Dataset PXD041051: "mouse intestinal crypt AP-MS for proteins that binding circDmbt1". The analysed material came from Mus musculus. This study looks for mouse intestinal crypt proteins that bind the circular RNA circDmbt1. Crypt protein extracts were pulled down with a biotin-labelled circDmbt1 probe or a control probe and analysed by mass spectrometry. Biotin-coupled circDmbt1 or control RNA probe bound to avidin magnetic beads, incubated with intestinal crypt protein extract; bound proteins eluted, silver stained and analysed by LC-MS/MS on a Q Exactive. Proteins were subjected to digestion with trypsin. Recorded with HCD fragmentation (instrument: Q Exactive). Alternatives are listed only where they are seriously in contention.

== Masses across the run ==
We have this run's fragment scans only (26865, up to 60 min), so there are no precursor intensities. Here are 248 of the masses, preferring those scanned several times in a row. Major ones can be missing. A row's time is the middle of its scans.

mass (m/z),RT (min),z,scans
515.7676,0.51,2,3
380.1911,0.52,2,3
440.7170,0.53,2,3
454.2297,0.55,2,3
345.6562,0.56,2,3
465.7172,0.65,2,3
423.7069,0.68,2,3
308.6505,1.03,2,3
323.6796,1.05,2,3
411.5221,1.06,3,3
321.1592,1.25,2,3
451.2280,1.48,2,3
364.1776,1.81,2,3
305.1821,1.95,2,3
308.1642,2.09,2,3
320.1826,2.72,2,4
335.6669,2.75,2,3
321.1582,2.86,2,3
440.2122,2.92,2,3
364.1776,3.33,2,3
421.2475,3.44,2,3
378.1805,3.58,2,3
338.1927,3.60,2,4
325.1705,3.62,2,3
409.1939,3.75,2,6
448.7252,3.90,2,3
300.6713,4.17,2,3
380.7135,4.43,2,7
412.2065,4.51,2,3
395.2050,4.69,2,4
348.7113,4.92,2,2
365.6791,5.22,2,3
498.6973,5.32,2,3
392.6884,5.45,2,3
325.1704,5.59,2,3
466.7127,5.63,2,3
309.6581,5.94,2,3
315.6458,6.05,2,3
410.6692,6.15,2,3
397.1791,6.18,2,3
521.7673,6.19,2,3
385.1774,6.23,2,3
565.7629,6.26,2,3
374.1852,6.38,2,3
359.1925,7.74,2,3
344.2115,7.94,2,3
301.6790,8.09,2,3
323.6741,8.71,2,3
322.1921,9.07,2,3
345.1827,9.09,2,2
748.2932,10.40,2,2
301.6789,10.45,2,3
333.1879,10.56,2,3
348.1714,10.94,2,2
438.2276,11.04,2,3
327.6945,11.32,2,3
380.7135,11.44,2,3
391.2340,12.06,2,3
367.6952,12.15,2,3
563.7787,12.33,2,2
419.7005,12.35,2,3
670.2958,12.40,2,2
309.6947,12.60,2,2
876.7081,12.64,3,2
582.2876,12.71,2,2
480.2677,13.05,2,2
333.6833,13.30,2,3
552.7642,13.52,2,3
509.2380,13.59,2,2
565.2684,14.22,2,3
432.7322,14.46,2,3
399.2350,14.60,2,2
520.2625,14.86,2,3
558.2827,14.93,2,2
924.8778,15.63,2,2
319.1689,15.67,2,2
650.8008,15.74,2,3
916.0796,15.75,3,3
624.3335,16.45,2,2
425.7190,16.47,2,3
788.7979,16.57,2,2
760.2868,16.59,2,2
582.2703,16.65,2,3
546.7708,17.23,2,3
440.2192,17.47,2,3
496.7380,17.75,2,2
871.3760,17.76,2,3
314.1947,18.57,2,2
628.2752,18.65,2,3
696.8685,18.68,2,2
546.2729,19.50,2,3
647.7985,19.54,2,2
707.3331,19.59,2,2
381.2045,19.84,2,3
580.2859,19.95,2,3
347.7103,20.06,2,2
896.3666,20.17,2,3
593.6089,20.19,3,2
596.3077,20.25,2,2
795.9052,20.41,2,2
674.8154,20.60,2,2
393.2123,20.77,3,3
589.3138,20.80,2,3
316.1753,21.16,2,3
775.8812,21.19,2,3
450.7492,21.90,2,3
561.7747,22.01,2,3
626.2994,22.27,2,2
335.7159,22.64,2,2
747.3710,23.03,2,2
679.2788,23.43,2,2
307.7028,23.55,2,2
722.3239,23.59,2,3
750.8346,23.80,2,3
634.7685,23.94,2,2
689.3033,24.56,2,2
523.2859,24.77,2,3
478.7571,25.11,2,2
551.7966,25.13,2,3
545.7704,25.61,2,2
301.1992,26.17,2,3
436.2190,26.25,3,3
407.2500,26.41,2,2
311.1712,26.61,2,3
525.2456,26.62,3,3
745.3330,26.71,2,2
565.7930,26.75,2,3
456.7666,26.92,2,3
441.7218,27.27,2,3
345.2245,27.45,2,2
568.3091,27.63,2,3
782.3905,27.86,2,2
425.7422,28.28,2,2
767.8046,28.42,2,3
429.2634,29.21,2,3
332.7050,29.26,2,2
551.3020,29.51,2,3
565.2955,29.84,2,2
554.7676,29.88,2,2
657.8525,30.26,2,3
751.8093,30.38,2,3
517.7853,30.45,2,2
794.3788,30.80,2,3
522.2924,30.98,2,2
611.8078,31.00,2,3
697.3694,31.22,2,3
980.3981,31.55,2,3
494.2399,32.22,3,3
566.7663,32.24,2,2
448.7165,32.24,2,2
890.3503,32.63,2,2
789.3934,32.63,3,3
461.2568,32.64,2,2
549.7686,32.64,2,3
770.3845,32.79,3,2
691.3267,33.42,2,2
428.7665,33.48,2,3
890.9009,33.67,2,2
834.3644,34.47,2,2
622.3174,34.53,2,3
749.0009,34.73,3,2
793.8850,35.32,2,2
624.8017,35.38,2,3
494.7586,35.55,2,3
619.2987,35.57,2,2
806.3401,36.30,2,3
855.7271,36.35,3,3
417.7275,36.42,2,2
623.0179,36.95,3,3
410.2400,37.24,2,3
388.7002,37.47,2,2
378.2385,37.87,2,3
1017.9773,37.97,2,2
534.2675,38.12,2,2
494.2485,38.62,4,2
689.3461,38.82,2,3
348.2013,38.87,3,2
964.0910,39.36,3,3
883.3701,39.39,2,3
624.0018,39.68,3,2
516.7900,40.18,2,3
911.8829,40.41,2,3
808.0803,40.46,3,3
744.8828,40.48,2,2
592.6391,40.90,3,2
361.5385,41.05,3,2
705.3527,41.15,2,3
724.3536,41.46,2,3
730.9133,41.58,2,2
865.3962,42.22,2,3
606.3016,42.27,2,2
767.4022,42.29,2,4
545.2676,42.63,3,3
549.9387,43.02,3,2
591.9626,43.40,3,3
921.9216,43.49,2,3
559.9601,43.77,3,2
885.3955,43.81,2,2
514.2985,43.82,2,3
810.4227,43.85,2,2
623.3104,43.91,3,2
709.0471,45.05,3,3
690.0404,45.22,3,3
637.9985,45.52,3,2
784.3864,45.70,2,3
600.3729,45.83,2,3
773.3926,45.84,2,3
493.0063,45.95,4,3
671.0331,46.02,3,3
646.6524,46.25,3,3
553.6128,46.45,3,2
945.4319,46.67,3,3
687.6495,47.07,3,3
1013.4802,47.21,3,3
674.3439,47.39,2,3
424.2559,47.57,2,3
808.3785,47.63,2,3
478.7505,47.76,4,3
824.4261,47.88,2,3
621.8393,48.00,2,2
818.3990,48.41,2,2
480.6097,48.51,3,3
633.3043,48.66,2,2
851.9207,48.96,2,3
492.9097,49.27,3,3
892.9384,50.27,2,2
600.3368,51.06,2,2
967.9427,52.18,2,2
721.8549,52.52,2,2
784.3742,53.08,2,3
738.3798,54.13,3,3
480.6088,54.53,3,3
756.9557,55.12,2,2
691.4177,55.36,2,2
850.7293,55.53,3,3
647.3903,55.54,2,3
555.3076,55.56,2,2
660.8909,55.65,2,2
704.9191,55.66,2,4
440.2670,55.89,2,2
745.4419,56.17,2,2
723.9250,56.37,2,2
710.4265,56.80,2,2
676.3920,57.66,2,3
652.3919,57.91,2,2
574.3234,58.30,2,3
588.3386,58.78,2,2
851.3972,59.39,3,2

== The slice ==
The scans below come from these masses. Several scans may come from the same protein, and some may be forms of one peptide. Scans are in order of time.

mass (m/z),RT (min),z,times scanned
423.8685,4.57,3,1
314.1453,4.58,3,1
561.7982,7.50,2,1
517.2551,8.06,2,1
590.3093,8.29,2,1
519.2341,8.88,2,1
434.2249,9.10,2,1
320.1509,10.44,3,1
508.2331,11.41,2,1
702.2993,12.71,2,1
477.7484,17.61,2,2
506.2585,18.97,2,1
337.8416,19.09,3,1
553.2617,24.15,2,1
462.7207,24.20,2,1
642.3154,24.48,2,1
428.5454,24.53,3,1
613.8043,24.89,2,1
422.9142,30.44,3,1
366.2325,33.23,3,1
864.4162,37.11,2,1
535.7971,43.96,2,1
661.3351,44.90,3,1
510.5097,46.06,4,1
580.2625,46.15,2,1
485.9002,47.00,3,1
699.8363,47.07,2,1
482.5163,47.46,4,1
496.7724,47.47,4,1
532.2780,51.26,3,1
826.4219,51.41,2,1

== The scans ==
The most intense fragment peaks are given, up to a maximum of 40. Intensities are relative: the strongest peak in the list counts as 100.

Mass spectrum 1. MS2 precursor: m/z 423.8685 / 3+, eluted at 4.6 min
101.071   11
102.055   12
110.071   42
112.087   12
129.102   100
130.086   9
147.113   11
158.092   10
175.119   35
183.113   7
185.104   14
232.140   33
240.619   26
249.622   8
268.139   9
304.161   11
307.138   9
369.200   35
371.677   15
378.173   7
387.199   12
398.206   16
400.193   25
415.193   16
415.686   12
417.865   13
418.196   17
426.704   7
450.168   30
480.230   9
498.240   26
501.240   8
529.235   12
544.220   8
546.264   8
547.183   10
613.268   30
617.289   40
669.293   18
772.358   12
Hits:
- QRDEKDEHGR (99%)
Fragment ions:
101.071 a1
102.055 imm E
110.071 imm H
112.087 imm R-NH3
158.092 y1-NH3
175.119 y1
185.104 y3^2
232.140 y2
240.619 y4-H2O^2
249.622 y4^2
268.139 b2-NH3
307.138 y5^2
369.200 y3
378.173 b6-NH3^2
400.193 b3
417.865 prec-H2O^3
418.196 prec-NH3^3
426.704 y7-H2O^2
480.230 y4-H2O
498.240 y4
501.240 a4
529.235 b4
613.268 y5
772.358 b6

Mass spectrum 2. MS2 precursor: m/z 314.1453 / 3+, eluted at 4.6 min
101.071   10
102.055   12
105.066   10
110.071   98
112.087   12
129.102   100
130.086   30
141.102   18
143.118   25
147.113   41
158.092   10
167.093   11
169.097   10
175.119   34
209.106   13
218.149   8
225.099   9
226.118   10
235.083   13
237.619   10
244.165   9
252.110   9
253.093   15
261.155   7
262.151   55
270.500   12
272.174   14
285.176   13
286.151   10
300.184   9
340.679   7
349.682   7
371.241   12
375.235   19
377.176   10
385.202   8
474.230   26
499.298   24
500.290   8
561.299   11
Hits:
- SQNHPDSR (98%)
Fragment ions:
101.071 imm Q
110.071 imm H
112.087 imm R-NH3
158.092 y1-NH3
175.119 y1
225.099 b4-H2O^2
237.619 y4^2
262.151 y2
377.176 y3
474.230 y4

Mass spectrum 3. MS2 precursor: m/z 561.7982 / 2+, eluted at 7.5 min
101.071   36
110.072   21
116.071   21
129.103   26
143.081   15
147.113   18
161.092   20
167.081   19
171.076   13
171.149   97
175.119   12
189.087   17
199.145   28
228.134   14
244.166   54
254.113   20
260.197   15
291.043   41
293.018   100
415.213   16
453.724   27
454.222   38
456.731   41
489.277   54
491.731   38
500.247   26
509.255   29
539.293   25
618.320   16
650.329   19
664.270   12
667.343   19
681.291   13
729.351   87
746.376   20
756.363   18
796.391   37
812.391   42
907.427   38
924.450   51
Hits:
- VVQEQGTHPK (99%)
Fragment ions:
101.071 imm Q
110.072 imm H
129.103 y1-H2O
147.113 y1
171.149 a2
199.145 b2
244.166 y2
453.724 y8-H2O^2
454.222 y8-NH3^2
539.293 y5
650.329 y6-NH3
667.343 y6
796.391 y7
907.427 y8-NH3
924.450 y8

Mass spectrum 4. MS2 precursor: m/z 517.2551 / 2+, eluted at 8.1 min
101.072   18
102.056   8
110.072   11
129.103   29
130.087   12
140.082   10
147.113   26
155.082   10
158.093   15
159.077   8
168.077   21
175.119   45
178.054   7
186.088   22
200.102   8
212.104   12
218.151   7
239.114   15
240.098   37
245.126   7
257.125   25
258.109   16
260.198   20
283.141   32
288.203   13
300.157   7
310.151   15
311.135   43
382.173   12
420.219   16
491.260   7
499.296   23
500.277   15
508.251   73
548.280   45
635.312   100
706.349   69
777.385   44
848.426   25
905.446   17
Hits:
- QGAAASGASASR (99%)
Fragment ions:
101.072 a1
158.093 a2
159.077 internal AS
168.077 b2-H2O
175.119 y1
186.088 b2
200.102 internal GAA
239.114 b3-H2O
240.098 b3-NH3
245.126 y2-NH3
257.125 b3
310.151 b4-H2O
311.135 b4-NH3
382.173 b5-NH3
420.219 y4
491.260 y5
508.251 prec-H2O^2
548.280 y6
635.312 y7
706.349 y8
777.385 y9
848.426 y10
905.446 y11

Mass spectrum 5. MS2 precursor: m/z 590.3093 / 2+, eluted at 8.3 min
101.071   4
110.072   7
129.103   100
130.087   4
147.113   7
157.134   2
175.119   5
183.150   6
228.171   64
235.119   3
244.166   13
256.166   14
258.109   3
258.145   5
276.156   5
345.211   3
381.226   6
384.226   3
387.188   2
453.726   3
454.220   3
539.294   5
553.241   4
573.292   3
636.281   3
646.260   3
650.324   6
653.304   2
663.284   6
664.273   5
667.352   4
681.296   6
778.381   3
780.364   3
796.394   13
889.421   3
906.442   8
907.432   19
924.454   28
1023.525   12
Compared with scan 3, the neutral mass is about 57.02 Da heavier. The peaks in common include scan 3's y1, y2, y5, y6, y7 and y8. Shifted by that mass: that scan's b2 to 256.166.
Hits:
- [Carbamidomethyl]-VVQEQGTHPK (80%)
Fragment ions:
101.071 imm Q
110.072 imm H
129.103 a1
130.087 y1-NH3
147.113 y1
228.171 a2
235.119 internal HP
244.166 y2
256.166 b2
258.109 internal QE
381.226 y3
384.226 b3
453.726 y8-H2O^2
454.220 y8-NH3^2
539.294 y5
650.324 y6-NH3
667.352 y6
778.381 y7-H2O
796.394 y7
906.442 y8-H2O
907.432 y8-NH3
924.454 y8
1023.525 y9

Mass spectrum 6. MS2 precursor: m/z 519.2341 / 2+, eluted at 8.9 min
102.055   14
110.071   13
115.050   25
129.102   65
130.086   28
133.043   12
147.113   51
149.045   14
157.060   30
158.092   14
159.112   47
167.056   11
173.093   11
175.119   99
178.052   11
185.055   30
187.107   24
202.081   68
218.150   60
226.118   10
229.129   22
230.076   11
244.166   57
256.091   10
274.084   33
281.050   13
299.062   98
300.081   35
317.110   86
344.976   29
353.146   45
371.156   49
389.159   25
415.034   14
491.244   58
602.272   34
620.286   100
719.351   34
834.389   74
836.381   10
Hits:
- SNDVEGSEAK picked at isotope +2 (99%)
Fragment ions:
102.055 imm E
129.102 y1-H2O
130.086 y1-NH3
147.113 y1
185.055 b2-NH3
202.081 b2
218.150 y2
230.076 internal ND
300.081 b3-NH3
317.110 b3
491.244 y5
602.272 y6-H2O
620.286 y6
719.351 y7
834.389 y8

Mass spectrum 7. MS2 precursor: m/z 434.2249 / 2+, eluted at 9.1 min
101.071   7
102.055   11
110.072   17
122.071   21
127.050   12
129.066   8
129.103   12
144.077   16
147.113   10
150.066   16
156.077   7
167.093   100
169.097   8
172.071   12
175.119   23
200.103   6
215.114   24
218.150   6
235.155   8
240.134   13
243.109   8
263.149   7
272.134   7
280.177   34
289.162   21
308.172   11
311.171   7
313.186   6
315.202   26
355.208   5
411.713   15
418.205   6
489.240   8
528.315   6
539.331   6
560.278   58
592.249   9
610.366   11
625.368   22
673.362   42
Hits:
- [Carbamidomethyl]-HLAAENR (50%)
- H[Carbamidomethyl]LAAENR (40%)
The peaks do not settle the modification site.
Fragment ions (best match):
102.055 imm E
110.072 imm H
167.093 a1
175.119 y1
272.134 y2-NH3
280.177 a2
289.162 y2
308.172 b2
418.205 y3
489.240 y4
560.278 y5
673.362 y6

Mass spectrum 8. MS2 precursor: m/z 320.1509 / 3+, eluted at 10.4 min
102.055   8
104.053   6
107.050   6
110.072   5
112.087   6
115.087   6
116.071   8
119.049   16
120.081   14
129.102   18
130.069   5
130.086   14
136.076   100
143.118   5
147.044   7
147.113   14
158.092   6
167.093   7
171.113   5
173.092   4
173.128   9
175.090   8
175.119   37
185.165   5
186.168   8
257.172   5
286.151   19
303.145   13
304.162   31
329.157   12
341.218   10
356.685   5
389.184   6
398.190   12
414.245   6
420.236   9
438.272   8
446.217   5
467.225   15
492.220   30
Hits:
- YRGDYER (99%)
Fragment ions:
102.055 imm E
112.087 imm R-NH3
136.076 imm Y
158.092 y1-NH3
175.119 y1
286.151 y2-H2O
303.145 b2-NH3
304.162 y2
329.157 internal RGD
389.184 y6-H2O^2
398.190 y6^2
467.225 y3
492.220 b4

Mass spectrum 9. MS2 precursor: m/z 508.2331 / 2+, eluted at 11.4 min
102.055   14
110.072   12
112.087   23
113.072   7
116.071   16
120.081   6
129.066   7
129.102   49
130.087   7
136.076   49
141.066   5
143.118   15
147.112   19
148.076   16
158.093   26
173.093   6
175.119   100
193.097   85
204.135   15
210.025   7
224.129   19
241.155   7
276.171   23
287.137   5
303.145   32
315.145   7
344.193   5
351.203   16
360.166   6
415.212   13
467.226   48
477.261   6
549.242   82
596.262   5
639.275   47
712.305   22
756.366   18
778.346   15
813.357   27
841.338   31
Compared with scan 8, this peptide measures about 57.02 Da heavier. Shared peaks include scan 8's y1 and y3. Moved by the same mass: scan 8's b4 to 549.242.
Hits:
- [Carbamidomethyl]-YRGDYER (60%)
Fragment ions:
102.055 imm E
112.087 imm R-NH3
136.076 imm Y
158.093 y1-NH3
175.119 y1
193.097 a1
287.137 y2-NH3
360.166 b2-NH3
467.226 y3
549.242 b4
639.275 y5
712.305 b5
778.346 y6-NH3

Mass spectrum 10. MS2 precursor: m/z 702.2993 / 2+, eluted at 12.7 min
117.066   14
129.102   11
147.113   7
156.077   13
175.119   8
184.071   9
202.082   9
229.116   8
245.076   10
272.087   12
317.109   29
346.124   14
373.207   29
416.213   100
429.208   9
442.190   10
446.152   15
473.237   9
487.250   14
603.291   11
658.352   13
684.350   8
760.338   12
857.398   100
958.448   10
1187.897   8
Hits:
- [Carbamidomethyl]-SGDETPGSEAPGDK (75%)
Fragment ions:
117.066 a1
129.102 y1-H2O
147.113 y1
184.071 b2-H2O
202.082 b2
245.076 internal DE
317.109 b3
346.124 internal DET
416.213 y4
429.208 y9^2
442.190 internal PGSEA
446.152 b4
487.250 y5
760.338 y8
857.398 y9
958.448 y10

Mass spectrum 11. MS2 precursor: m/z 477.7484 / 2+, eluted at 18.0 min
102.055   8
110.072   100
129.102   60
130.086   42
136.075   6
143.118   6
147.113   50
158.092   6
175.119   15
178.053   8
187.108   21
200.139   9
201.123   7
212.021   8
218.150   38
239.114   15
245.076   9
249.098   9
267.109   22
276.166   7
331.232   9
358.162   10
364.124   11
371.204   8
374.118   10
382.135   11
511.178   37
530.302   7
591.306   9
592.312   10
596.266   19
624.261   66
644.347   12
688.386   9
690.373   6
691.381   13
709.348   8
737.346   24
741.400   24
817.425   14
Hits:
- HEDELLAK (99%)
Fragment ions:
102.055 imm E
110.072 imm H
129.102 y1-H2O
130.086 y1-NH3
147.113 y1
200.139 y2-H2O
201.123 y2-NH3
218.150 y2
239.114 a2
245.076 internal ED
249.098 b2-H2O
267.109 b2
331.232 y3
358.162 internal DEL
364.124 b3-H2O
374.118 internal EDE
382.135 b3
511.178 b4
596.266 a5
624.261 b5
688.386 y6
709.348 a6
737.346 b6
817.425 y7

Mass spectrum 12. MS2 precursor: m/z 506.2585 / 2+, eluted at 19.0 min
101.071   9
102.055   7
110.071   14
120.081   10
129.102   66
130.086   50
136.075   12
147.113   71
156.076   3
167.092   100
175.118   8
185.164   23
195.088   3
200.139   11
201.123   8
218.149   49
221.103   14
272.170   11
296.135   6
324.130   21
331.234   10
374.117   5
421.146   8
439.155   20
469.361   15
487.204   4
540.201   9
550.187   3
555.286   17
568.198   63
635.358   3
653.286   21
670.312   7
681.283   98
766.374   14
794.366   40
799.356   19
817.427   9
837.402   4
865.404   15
Compared with scan 11, the neutral mass is about 57.02 Da heavier. Recurring here: that scan's y1, y2, y3 and y7. Moved by the same mass: scan 11's b2 to 324.130, b3 to 439.155, b4 to 568.198, b5 to 681.283, b6 to 794.366.
Hits:
- [Carbamidomethyl]-HEDELLAK (75%)
- H[Carbamidomethyl]EDELLAK (15%)
The peaks do not settle the modification site.
Fragment ions (best match):
102.055 imm E
110.071 imm H
129.102 y1-H2O
130.086 y1-NH3
147.113 y1
167.092 a1
195.088 b1
200.139 y2-H2O
201.123 y2-NH3
218.149 y2
296.135 a2
324.130 b2
331.234 y3
374.117 internal EDE
421.146 b3-H2O
439.155 b3
487.204 internal EDEL
540.201 a4
550.187 b4-H2O
568.198 b4
653.286 a5
681.283 b5
766.374 a6
794.366 b6
817.427 y7
865.404 b7

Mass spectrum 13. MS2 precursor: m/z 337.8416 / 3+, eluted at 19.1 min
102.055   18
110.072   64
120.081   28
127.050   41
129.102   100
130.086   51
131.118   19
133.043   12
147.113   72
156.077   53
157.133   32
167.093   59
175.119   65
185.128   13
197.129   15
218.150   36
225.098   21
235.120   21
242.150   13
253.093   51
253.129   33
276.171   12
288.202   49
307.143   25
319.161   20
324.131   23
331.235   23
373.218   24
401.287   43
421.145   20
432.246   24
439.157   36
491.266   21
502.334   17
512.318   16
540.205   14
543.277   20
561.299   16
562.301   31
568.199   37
Hits:
- H[Carbamidomethyl]EDELLAK (35%)
- [Carbamidomethyl]-HEDELLAK (35%)
- HE[Carbamidomethyl]DELLAK (5%)
The peaks do not settle the modification site.
Fragment ions (best match):
102.055 imm E
110.072 imm H
129.102 y1-H2O
130.086 y1-NH3
147.113 y1
167.093 a1
218.150 y2
324.131 b2
331.235 y3
421.145 b3-H2O
439.157 b3
540.205 a4
568.199 b4

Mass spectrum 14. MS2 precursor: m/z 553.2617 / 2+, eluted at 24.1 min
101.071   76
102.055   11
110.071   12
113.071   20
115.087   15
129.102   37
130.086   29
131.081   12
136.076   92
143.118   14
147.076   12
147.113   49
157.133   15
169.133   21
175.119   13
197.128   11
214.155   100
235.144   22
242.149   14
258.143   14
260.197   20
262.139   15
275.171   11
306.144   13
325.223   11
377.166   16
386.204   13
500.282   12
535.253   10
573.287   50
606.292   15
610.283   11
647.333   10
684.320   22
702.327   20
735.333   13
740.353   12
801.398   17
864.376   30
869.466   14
Hits:
- [Carbamidomethyl]-ALEEAMEQK (70%)
Fragment ions:
101.071 a1
102.055 imm E
129.102 y1-H2O
130.086 y1-NH3
147.113 y1
214.155 a2
242.149 b2
258.143 y2-NH3
275.171 y2
386.204 y3-H2O
535.253 y4
606.292 y5
735.333 y6
864.376 y7

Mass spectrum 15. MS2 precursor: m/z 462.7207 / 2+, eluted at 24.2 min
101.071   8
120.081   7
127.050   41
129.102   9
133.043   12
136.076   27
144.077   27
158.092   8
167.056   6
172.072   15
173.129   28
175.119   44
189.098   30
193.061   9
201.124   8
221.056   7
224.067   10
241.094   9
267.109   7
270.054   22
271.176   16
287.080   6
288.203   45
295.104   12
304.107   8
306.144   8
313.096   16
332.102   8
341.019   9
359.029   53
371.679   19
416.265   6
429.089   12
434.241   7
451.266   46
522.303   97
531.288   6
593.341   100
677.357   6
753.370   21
Hits:
- [Carbamidomethyl]-NC[Carbamidomethyl]AAYLR (90%)
Fragment ions:
133.043 imm C(cam)
136.076 imm Y
144.077 a1
158.092 y1-NH3
172.072 b1
175.119 y1
271.176 y2-NH3
288.203 y2
304.107 a2
306.144 internal AAY
332.102 b2
434.241 y3-NH3
451.266 y3
522.303 y4
593.341 y5
753.370 y6

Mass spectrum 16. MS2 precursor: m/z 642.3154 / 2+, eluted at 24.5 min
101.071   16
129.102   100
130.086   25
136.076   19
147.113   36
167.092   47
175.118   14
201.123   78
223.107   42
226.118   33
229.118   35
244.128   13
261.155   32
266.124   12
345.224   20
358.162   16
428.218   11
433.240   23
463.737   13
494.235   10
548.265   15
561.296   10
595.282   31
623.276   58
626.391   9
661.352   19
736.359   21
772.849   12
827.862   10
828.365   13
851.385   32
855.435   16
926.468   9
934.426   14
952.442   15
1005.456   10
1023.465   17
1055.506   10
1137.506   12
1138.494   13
Hits:
- DLEAH[Carbamidomethyl]IDTANK (90%)
Fragment ions:
129.102 y1-H2O
130.086 y1-NH3
147.113 y1
201.123 a2
229.118 b2
244.128 y2-NH3
261.155 y2
266.124 y5-NH3^2
358.162 b3
428.218 y7^2
433.240 y4
463.737 y8^2
494.235 internal AH[Carbamidomethyl]ID
548.265 y5
595.282 a5
623.276 b5
661.352 y6
736.359 b6
851.385 b7
855.435 y7
926.468 y8
934.426 b8-H2O
952.442 b8
1005.456 b9-H2O
1023.465 b9
1055.506 y9
1137.506 b10

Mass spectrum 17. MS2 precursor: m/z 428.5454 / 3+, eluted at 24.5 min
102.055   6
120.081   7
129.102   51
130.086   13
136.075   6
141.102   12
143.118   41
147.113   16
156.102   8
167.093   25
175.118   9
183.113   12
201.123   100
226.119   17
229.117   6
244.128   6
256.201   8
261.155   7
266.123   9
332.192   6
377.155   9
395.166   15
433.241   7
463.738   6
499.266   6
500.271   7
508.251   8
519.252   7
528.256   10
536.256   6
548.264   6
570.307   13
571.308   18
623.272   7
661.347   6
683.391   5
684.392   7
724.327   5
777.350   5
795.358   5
The same neutral mass as scan 16, at another charge and at about the same time. The peaks in common include that scan's b2, b5, y1, y2, y4, y5, y6 and y8^2.
Hits:
- DLEAH[Carbamidomethyl]IDTANK (70%)
Fragment ions:
102.055 imm E
129.102 y1-H2O
130.086 y1-NH3
147.113 y1
201.123 a2
229.117 b2
244.128 y2-NH3
261.155 y2
266.123 y5-NH3^2
332.192 y3
377.155 internal EAH[Carbamidomethyl]-H2O
395.166 internal EAH[Carbamidomethyl]
433.241 y4
463.738 y8^2
508.251 internal LEAH[Carbamidomethyl]
519.252 y9-H2O^2
528.256 y9^2
548.264 y5
623.272 b5
661.347 y6

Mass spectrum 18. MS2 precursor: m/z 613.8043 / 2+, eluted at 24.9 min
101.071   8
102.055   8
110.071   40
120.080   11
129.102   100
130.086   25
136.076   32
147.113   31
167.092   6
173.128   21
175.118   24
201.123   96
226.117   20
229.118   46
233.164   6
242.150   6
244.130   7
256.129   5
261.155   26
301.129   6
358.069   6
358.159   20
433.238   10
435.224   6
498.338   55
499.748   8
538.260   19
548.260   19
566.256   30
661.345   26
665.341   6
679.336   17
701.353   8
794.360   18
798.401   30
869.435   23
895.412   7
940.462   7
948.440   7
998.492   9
Against scan 16, the neutral mass is about 57.02 Da lighter. The peaks in common include scan 16's b2, b3, y1, y2, y4, y5 and y6. Moved by the same mass: scan 16's b5 to 566.256, b6 to 679.336, b7 to 794.360, b8 to 895.412, y7 to 798.401.
Hits:
- DLEAHIDTANK (99%)
Fragment ions:
102.055 imm E
110.071 imm H
129.102 y1-H2O
130.086 y1-NH3
147.113 y1
201.123 a2
229.118 b2
244.130 y2-NH3
261.155 y2
358.159 b3
433.238 y4
435.224 y8^2
499.748 y9^2
538.260 a5
548.260 y5
566.256 b5
661.345 y6
679.336 b6
794.360 b7
798.401 y7
869.435 y8
895.412 b8
948.440 b9-H2O
998.492 y9

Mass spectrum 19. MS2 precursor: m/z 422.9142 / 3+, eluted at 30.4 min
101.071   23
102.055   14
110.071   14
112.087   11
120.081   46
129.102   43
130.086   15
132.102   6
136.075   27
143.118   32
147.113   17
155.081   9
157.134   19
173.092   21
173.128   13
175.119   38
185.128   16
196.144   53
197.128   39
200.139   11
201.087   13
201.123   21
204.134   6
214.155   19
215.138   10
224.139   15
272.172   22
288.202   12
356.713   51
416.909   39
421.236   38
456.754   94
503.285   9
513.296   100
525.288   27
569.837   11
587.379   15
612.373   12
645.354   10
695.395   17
Hits:
- QLLAEGINRPR (99%)
Fragment ions:
101.071 a1
102.055 imm E
112.087 imm R-NH3
157.134 internal LA-CO
173.092 internal AE-CO
175.119 y1
185.128 internal LA
201.087 internal AE
214.155 a2
224.139 b2-H2O
272.172 y2
356.713 y6^2
416.909 prec-H2O^3
421.236 y7^2
456.754 y8^2
513.296 y9^2
525.288 y4-NH3
569.837 y10^2
695.395 y6-NH3

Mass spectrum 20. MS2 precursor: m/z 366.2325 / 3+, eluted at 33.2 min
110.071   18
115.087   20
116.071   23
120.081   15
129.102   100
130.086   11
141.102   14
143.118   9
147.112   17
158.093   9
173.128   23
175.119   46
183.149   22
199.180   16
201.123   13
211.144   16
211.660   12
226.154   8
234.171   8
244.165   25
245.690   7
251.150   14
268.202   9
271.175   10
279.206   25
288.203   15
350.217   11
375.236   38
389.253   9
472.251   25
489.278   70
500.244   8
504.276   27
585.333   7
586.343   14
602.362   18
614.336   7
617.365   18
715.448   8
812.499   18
Hits:
- [Carbamidomethyl]-VKPLLNSIR (70%)
Fragment ions:
129.102 a1
158.093 y1-NH3
173.128 internal SI-CO
175.119 y1
183.149 internal PL-CO
201.123 internal SI
211.144 internal PL
226.154 internal KP
271.175 y2-NH3
288.203 y2
375.236 y3
472.251 y4-NH3
489.278 y4
585.333 y5-NH3
602.362 y5
715.448 y6
812.499 y7

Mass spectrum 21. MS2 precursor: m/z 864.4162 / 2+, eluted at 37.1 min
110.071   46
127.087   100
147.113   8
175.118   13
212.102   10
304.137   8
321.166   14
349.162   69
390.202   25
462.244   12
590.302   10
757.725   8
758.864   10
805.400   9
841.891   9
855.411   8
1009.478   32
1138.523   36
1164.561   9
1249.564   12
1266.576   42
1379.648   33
Hits: none found

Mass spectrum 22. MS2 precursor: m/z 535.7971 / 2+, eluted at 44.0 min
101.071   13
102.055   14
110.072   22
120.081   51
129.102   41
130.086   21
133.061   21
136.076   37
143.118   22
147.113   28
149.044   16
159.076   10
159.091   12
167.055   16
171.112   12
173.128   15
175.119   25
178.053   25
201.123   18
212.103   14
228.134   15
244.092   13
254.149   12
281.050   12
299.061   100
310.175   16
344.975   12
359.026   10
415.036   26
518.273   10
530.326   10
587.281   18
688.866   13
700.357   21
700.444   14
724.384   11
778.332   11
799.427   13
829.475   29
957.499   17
Hits:
- LGTVLNYYK (99%)
Fragment ions:
129.102 y1-H2O
130.086 y1-NH3
136.076 imm Y
143.118 a2
147.113 y1
171.112 b2
254.149 b3-H2O
310.175 y2
587.281 y4
799.427 y6
957.499 y8

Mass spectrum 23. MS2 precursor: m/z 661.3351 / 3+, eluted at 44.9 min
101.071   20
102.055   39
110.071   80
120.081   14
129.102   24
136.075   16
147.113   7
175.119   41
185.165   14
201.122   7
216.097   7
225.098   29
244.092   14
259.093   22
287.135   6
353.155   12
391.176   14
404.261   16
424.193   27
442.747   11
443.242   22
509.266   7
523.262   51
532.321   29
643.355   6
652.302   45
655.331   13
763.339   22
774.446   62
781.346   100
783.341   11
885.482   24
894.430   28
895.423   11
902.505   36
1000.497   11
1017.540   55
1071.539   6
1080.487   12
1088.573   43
Hits:
- HSQAVEELADQLEQTKR (99%)
Fragment ions:
101.071 imm Q
102.055 imm E
110.071 imm H
175.119 y1
216.097 internal SQ
225.098 b2
244.092 internal DQ
259.093 internal EE
287.135 internal SQA
353.155 b3
391.176 b7^2
404.261 y3
424.193 b4
442.747 y7-H2O^2
443.242 y7-NH3^2
509.266 y8^2
523.262 b5
532.321 y4
643.355 y5-H2O
652.302 b6
655.331 prec-H2O^3
763.339 b7-H2O
774.446 y6
781.346 b7
885.482 y7-NH3
894.430 b8
902.505 y7
1000.497 y8-NH3
1017.540 y8
1071.539 y9-NH3
1080.487 b10
1088.573 y9

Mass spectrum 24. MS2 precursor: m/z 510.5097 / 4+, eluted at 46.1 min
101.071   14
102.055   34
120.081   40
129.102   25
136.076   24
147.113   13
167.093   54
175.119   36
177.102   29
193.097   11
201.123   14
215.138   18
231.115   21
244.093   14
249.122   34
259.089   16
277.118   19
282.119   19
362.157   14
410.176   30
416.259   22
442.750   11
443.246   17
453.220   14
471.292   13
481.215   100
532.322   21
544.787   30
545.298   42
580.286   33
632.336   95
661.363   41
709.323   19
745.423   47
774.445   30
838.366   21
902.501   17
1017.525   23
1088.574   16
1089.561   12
Relative to scan 23, the neutral mass is about 57.03 Da heavier. Shared peaks include scan 23's y1, y4, y6, y7, y8 and y9. Shifted by that mass: that scan's b2 to 282.119, b3 to 410.176, b4 to 481.215, b5 to 580.286, b6 to 709.323.
Hits:
- H[Carbamidomethyl]SQAVEELADQLEQTKR (55%)
- [Carbamidomethyl]-HSQAVEELADQLEQTKR (15%)
The peaks do not settle the modification site.
Fragment ions (best match):
101.071 imm Q
102.055 imm E
167.093 a1
175.119 y1
244.093 internal DQ
282.119 b2
410.176 b3
442.750 y7-H2O^2
443.246 y7-NH3^2
453.220 a4
481.215 b4
532.322 y4
544.787 y9^2
580.286 b5
661.363 y5
709.323 b6
774.445 y6
838.366 b7
902.501 y7
1017.525 y8
1088.574 y9

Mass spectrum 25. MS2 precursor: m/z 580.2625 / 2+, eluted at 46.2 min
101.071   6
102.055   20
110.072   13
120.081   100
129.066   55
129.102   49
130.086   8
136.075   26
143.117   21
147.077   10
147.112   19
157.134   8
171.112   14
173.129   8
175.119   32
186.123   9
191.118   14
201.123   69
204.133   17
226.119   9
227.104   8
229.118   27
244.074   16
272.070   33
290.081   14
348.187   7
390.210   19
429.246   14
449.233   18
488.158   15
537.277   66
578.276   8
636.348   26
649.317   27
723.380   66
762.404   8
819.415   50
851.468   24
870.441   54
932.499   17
Hits:
- EC[Carbamidomethyl]FSVFTNR (99%)
Fragment ions:
102.055 a1
120.081 imm F
175.119 y1
272.070 b2-H2O
290.081 b2
390.210 y3
537.277 y4
636.348 y5
723.380 y6
870.441 y7

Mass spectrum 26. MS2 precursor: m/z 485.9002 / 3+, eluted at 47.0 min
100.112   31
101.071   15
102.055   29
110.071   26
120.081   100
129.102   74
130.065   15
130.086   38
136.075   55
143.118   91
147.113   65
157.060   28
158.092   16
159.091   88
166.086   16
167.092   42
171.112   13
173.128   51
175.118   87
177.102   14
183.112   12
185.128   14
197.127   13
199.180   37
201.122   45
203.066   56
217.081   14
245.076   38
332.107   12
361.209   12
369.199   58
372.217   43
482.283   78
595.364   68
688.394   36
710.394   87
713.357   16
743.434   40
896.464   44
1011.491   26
Hits:
- ISDEDWDIIH[Carbamidomethyl]R (90%)
Fragment ions:
102.055 imm E
110.071 imm H
158.092 y1-NH3
159.091 imm W
173.128 a2
175.118 y1
183.112 b2-H2O
201.122 b2
203.066 internal SD
217.081 internal DE-CO
245.076 internal DE
332.107 internal SDE
369.199 y2
482.283 y3
595.364 y4
710.394 y5
896.464 y6
1011.491 y7

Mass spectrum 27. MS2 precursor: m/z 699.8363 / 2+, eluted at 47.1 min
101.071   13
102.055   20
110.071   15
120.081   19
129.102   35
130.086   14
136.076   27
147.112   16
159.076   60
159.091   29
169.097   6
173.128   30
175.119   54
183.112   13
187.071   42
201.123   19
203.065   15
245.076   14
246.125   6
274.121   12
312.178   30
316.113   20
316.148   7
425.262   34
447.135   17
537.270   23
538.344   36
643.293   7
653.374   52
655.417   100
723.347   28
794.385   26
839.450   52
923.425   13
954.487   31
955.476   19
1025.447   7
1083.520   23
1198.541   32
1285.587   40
Compared with scan 26, this peptide measures about 57.02 Da lighter. Shared peaks include scan 26's b2 and y1. Moved by the same mass: scan 26's y2 to 312.178, y3 to 425.262, y4 to 538.344, y5 to 653.374, y6 to 839.450.
Hits:
- ISDEDWDIIHR (99%)
Fragment ions:
102.055 imm E
110.071 imm H
159.091 imm W
173.128 a2
175.119 y1
183.112 b2-H2O
201.123 b2
203.065 internal SD
245.076 internal DE
312.178 y2
316.148 b3
425.262 y3
447.135 internal SDED
538.344 y4
643.293 y10^2
653.374 y5
839.450 y6
954.487 y7
1083.520 y8
1198.541 y9
1285.587 y10

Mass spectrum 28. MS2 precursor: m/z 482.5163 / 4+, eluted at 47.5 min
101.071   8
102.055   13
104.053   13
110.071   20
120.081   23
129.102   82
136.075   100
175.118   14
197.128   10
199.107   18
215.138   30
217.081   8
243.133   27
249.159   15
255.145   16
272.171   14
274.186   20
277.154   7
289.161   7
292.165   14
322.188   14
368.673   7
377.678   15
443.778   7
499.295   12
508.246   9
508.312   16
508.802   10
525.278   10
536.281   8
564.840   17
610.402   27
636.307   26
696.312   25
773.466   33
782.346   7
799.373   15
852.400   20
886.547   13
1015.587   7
Hits:
- ALHGEQYLELYKPLPR (99%)
Fragment ions:
101.071 imm Q
102.055 imm E
110.071 imm H
136.075 imm Y
175.118 y1
215.138 internal LE-CO
243.133 internal LE
249.159 internal YL-CO
255.145 y2-NH3
272.171 y2
277.154 internal YL
292.165 internal YK
322.188 b3
443.778 y7^2
499.295 y8-H2O^2
508.246 b5
564.840 y9^2
610.402 y5
636.307 b6
773.466 y6
782.346 b7-NH3
799.373 b7
886.547 y7
1015.587 y8

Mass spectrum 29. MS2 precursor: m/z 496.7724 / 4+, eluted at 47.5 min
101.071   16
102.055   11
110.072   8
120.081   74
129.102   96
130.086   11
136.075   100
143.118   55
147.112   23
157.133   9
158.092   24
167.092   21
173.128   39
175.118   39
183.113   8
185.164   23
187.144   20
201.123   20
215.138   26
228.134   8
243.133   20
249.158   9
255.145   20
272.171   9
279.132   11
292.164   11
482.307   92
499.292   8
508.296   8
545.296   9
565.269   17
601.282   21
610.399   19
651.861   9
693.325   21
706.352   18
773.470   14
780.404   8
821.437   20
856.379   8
Hits:
- [Carbamidomethyl]-ALHGEQYLELYKPLPR (45%)
- ALH[Carbamidomethyl]GEQYLELYKPLPR (25%)
The peaks do not settle the modification site.
Fragment ions (best match):
101.071 a1
102.055 imm E
110.072 imm H
136.075 imm Y
158.092 y1-NH3
175.118 y1
215.138 internal LE-CO
243.133 internal LE
255.145 y2-NH3
272.171 y2
292.164 internal YK
482.307 y4
499.292 y8-H2O^2
508.296 y8^2
565.269 b5
610.399 y5
693.325 b6
773.470 y6
856.379 b7

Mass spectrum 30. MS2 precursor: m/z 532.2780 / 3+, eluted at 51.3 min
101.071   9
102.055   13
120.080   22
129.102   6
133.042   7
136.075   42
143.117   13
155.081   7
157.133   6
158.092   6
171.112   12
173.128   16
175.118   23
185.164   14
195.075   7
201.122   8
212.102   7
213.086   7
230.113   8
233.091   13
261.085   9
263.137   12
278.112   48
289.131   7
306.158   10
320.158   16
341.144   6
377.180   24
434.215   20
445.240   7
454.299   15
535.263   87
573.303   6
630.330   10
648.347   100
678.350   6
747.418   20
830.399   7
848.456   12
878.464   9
Hits:
- YNVLGAETVLTQMR (99%)
Fragment ions:
101.071 imm Q
102.055 imm E
136.075 imm Y
143.117 internal LG-CO
158.092 y1-NH3
171.112 internal LG
173.128 internal TV-CO
175.118 y1
201.122 internal TV
212.102 internal TQ-H2O
230.113 internal TQ
261.085 b2-NH3
278.112 b2
289.131 y2-NH3
306.158 y2
377.180 b3
434.215 y3
535.263 y4
630.330 y5-H2O
648.347 y5
747.418 y6
830.399 b8-H2O
848.456 y7

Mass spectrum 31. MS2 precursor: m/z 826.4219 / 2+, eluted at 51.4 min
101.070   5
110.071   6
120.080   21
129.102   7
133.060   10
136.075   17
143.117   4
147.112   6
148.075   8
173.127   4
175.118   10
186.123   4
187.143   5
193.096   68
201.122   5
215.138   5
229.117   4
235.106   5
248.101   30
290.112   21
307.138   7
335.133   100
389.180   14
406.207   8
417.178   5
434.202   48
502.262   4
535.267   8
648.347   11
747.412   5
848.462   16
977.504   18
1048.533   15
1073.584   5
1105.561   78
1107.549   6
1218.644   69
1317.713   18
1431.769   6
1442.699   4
Hits:
- [Carbamidomethyl]-YNVLGAETVLTQMR (35%)
Fragment ions:
101.070 imm Q
136.075 imm Y
173.127 internal TV-CO
175.118 y1
187.143 internal LT-CO
193.096 a1
201.122 internal TV
215.138 internal LT
307.138 a2
335.133 b2
406.207 a3
417.178 b3-NH3
434.202 b3
535.267 y4
648.347 y5
747.412 y6
848.462 y7
977.504 y8
1048.533 y9
1105.561 y10
1317.713 y12

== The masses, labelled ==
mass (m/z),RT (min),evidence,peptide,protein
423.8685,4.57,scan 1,QRDEKDEHGR,Hnrnpul2
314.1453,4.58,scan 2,SQNHPDSR,Msh6
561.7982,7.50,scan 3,VVQEQGTHPK,Myh9
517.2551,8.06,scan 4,QGAAASGASASR,Msh6
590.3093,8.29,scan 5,[Carbamidomethyl]-VVQEQGTHPK (uncertain),"Myh9, if the peptide is right"
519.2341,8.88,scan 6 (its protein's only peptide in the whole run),SNDVEGSEAK picked at isotope +2,Slc26a6 (rests on one peptide)
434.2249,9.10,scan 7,[Carbamidomethyl]-HLAAENR (site uncertain),Myh9
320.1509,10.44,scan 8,YRGDYER,Hnrnpul2
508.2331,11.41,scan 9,[Carbamidomethyl]-YRGDYER (uncertain),"Hnrnpul2, if the peptide is right"
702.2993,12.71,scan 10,[Carbamidomethyl]-SGDETPGSEAPGDK (uncertain),"Hnrnpul2, if the peptide is right"
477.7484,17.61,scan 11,HEDELLAK,Myh9
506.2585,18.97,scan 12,[Carbamidomethyl]-HEDELLAK (site uncertain),Myh9
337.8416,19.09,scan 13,H[Carbamidomethyl]EDELLAK (only a guess),"Myh9, if the peptide is right"
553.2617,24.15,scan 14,[Carbamidomethyl]-ALEEAMEQK (uncertain),"Myh9, if the peptide is right"
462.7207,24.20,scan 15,[Carbamidomethyl]-NC[Carbamidomethyl]AAYLR,Myh9
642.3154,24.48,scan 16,DLEAH[Carbamidomethyl]IDTANK,Myh9
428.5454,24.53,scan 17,DLEAH[Carbamidomethyl]IDTANK (uncertain),"Myh9, if the peptide is right"
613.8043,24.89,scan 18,DLEAHIDTANK,Myh9
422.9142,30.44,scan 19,QLLAEGINRPR,Top3b
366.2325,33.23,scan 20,[Carbamidomethyl]-VKPLLNSIR (uncertain),"Myh9, if the peptide is right"
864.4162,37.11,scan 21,unassigned,-
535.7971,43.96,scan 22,LGTVLNYYK,Cyp3a11 (or a close relative)
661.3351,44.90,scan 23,HSQAVEELADQLEQTKR,Myh9
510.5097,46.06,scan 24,H[Carbamidomethyl]SQAVEELADQLEQTKR (uncertain),"Myh9, if the peptide is right"
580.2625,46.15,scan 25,EC[Carbamidomethyl]FSVFTNR,Cyp3a11 (or a close relative)
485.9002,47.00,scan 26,ISDEDWDIIH[Carbamidomethyl]R,Hsd17b4
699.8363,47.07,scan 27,ISDEDWDIIHR,Hsd17b4
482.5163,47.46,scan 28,ALHGEQYLELYKPLPR,Hsd17b4
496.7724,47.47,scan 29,[Carbamidomethyl]-ALHGEQYLELYKPLPR (only a guess),"Hsd17b4, if the peptide is right"
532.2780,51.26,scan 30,YNVLGAETVLTQMR,Hnrnpul2
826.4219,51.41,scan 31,[Carbamidomethyl]-YNVLGAETVLTQMR (only a guess),"Hnrnpul2, if the peptide is right"

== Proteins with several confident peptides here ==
- Scans 1, 8 and 30: 3 peptides of Heterogeneous nuclear ribonucleoprotein U-like protein 2 (Hnrnpul2, Q00PI9). These scans cover residues 201-210, 479-492 and 692-698 of its 745 residues. Scans 9, 10 and 31 may belong here too.
- Scans 2 and 4: 2 peptides of DNA mismatch repair protein Msh6 (Msh6, P54276). These scans cover residues 30-41 and 831-838 of its 1358 residues.
- Scans 3, 7, 11, 12, 15, 16, 18 and 23: 6 peptides of Myosin-9 (Myh9, Q8VDD5). These scans cover residues 546-555, 815-821, 843-850, 861-867, 1194-1210 and 1621-1631 of its 1960 residues. Scans 5, 13, 14, 17, 20 and 24 may belong here too.
- Scans 22 and 25: 2 peptides of Cytochrome P450 3A11 (Cyp3a11, Q64459). These scans cover residues 47-55 and 97-105 of its 504 residues. Each could also come from a close relative.
- Scans 26, 27 and 28: 2 peptides of Peroxisomal multifunctional enzyme type 2 (Hsd17b4, P51660). These scans cover residues 111-121 and 403-418 of its 735 residues. Scan 29 may belong here too.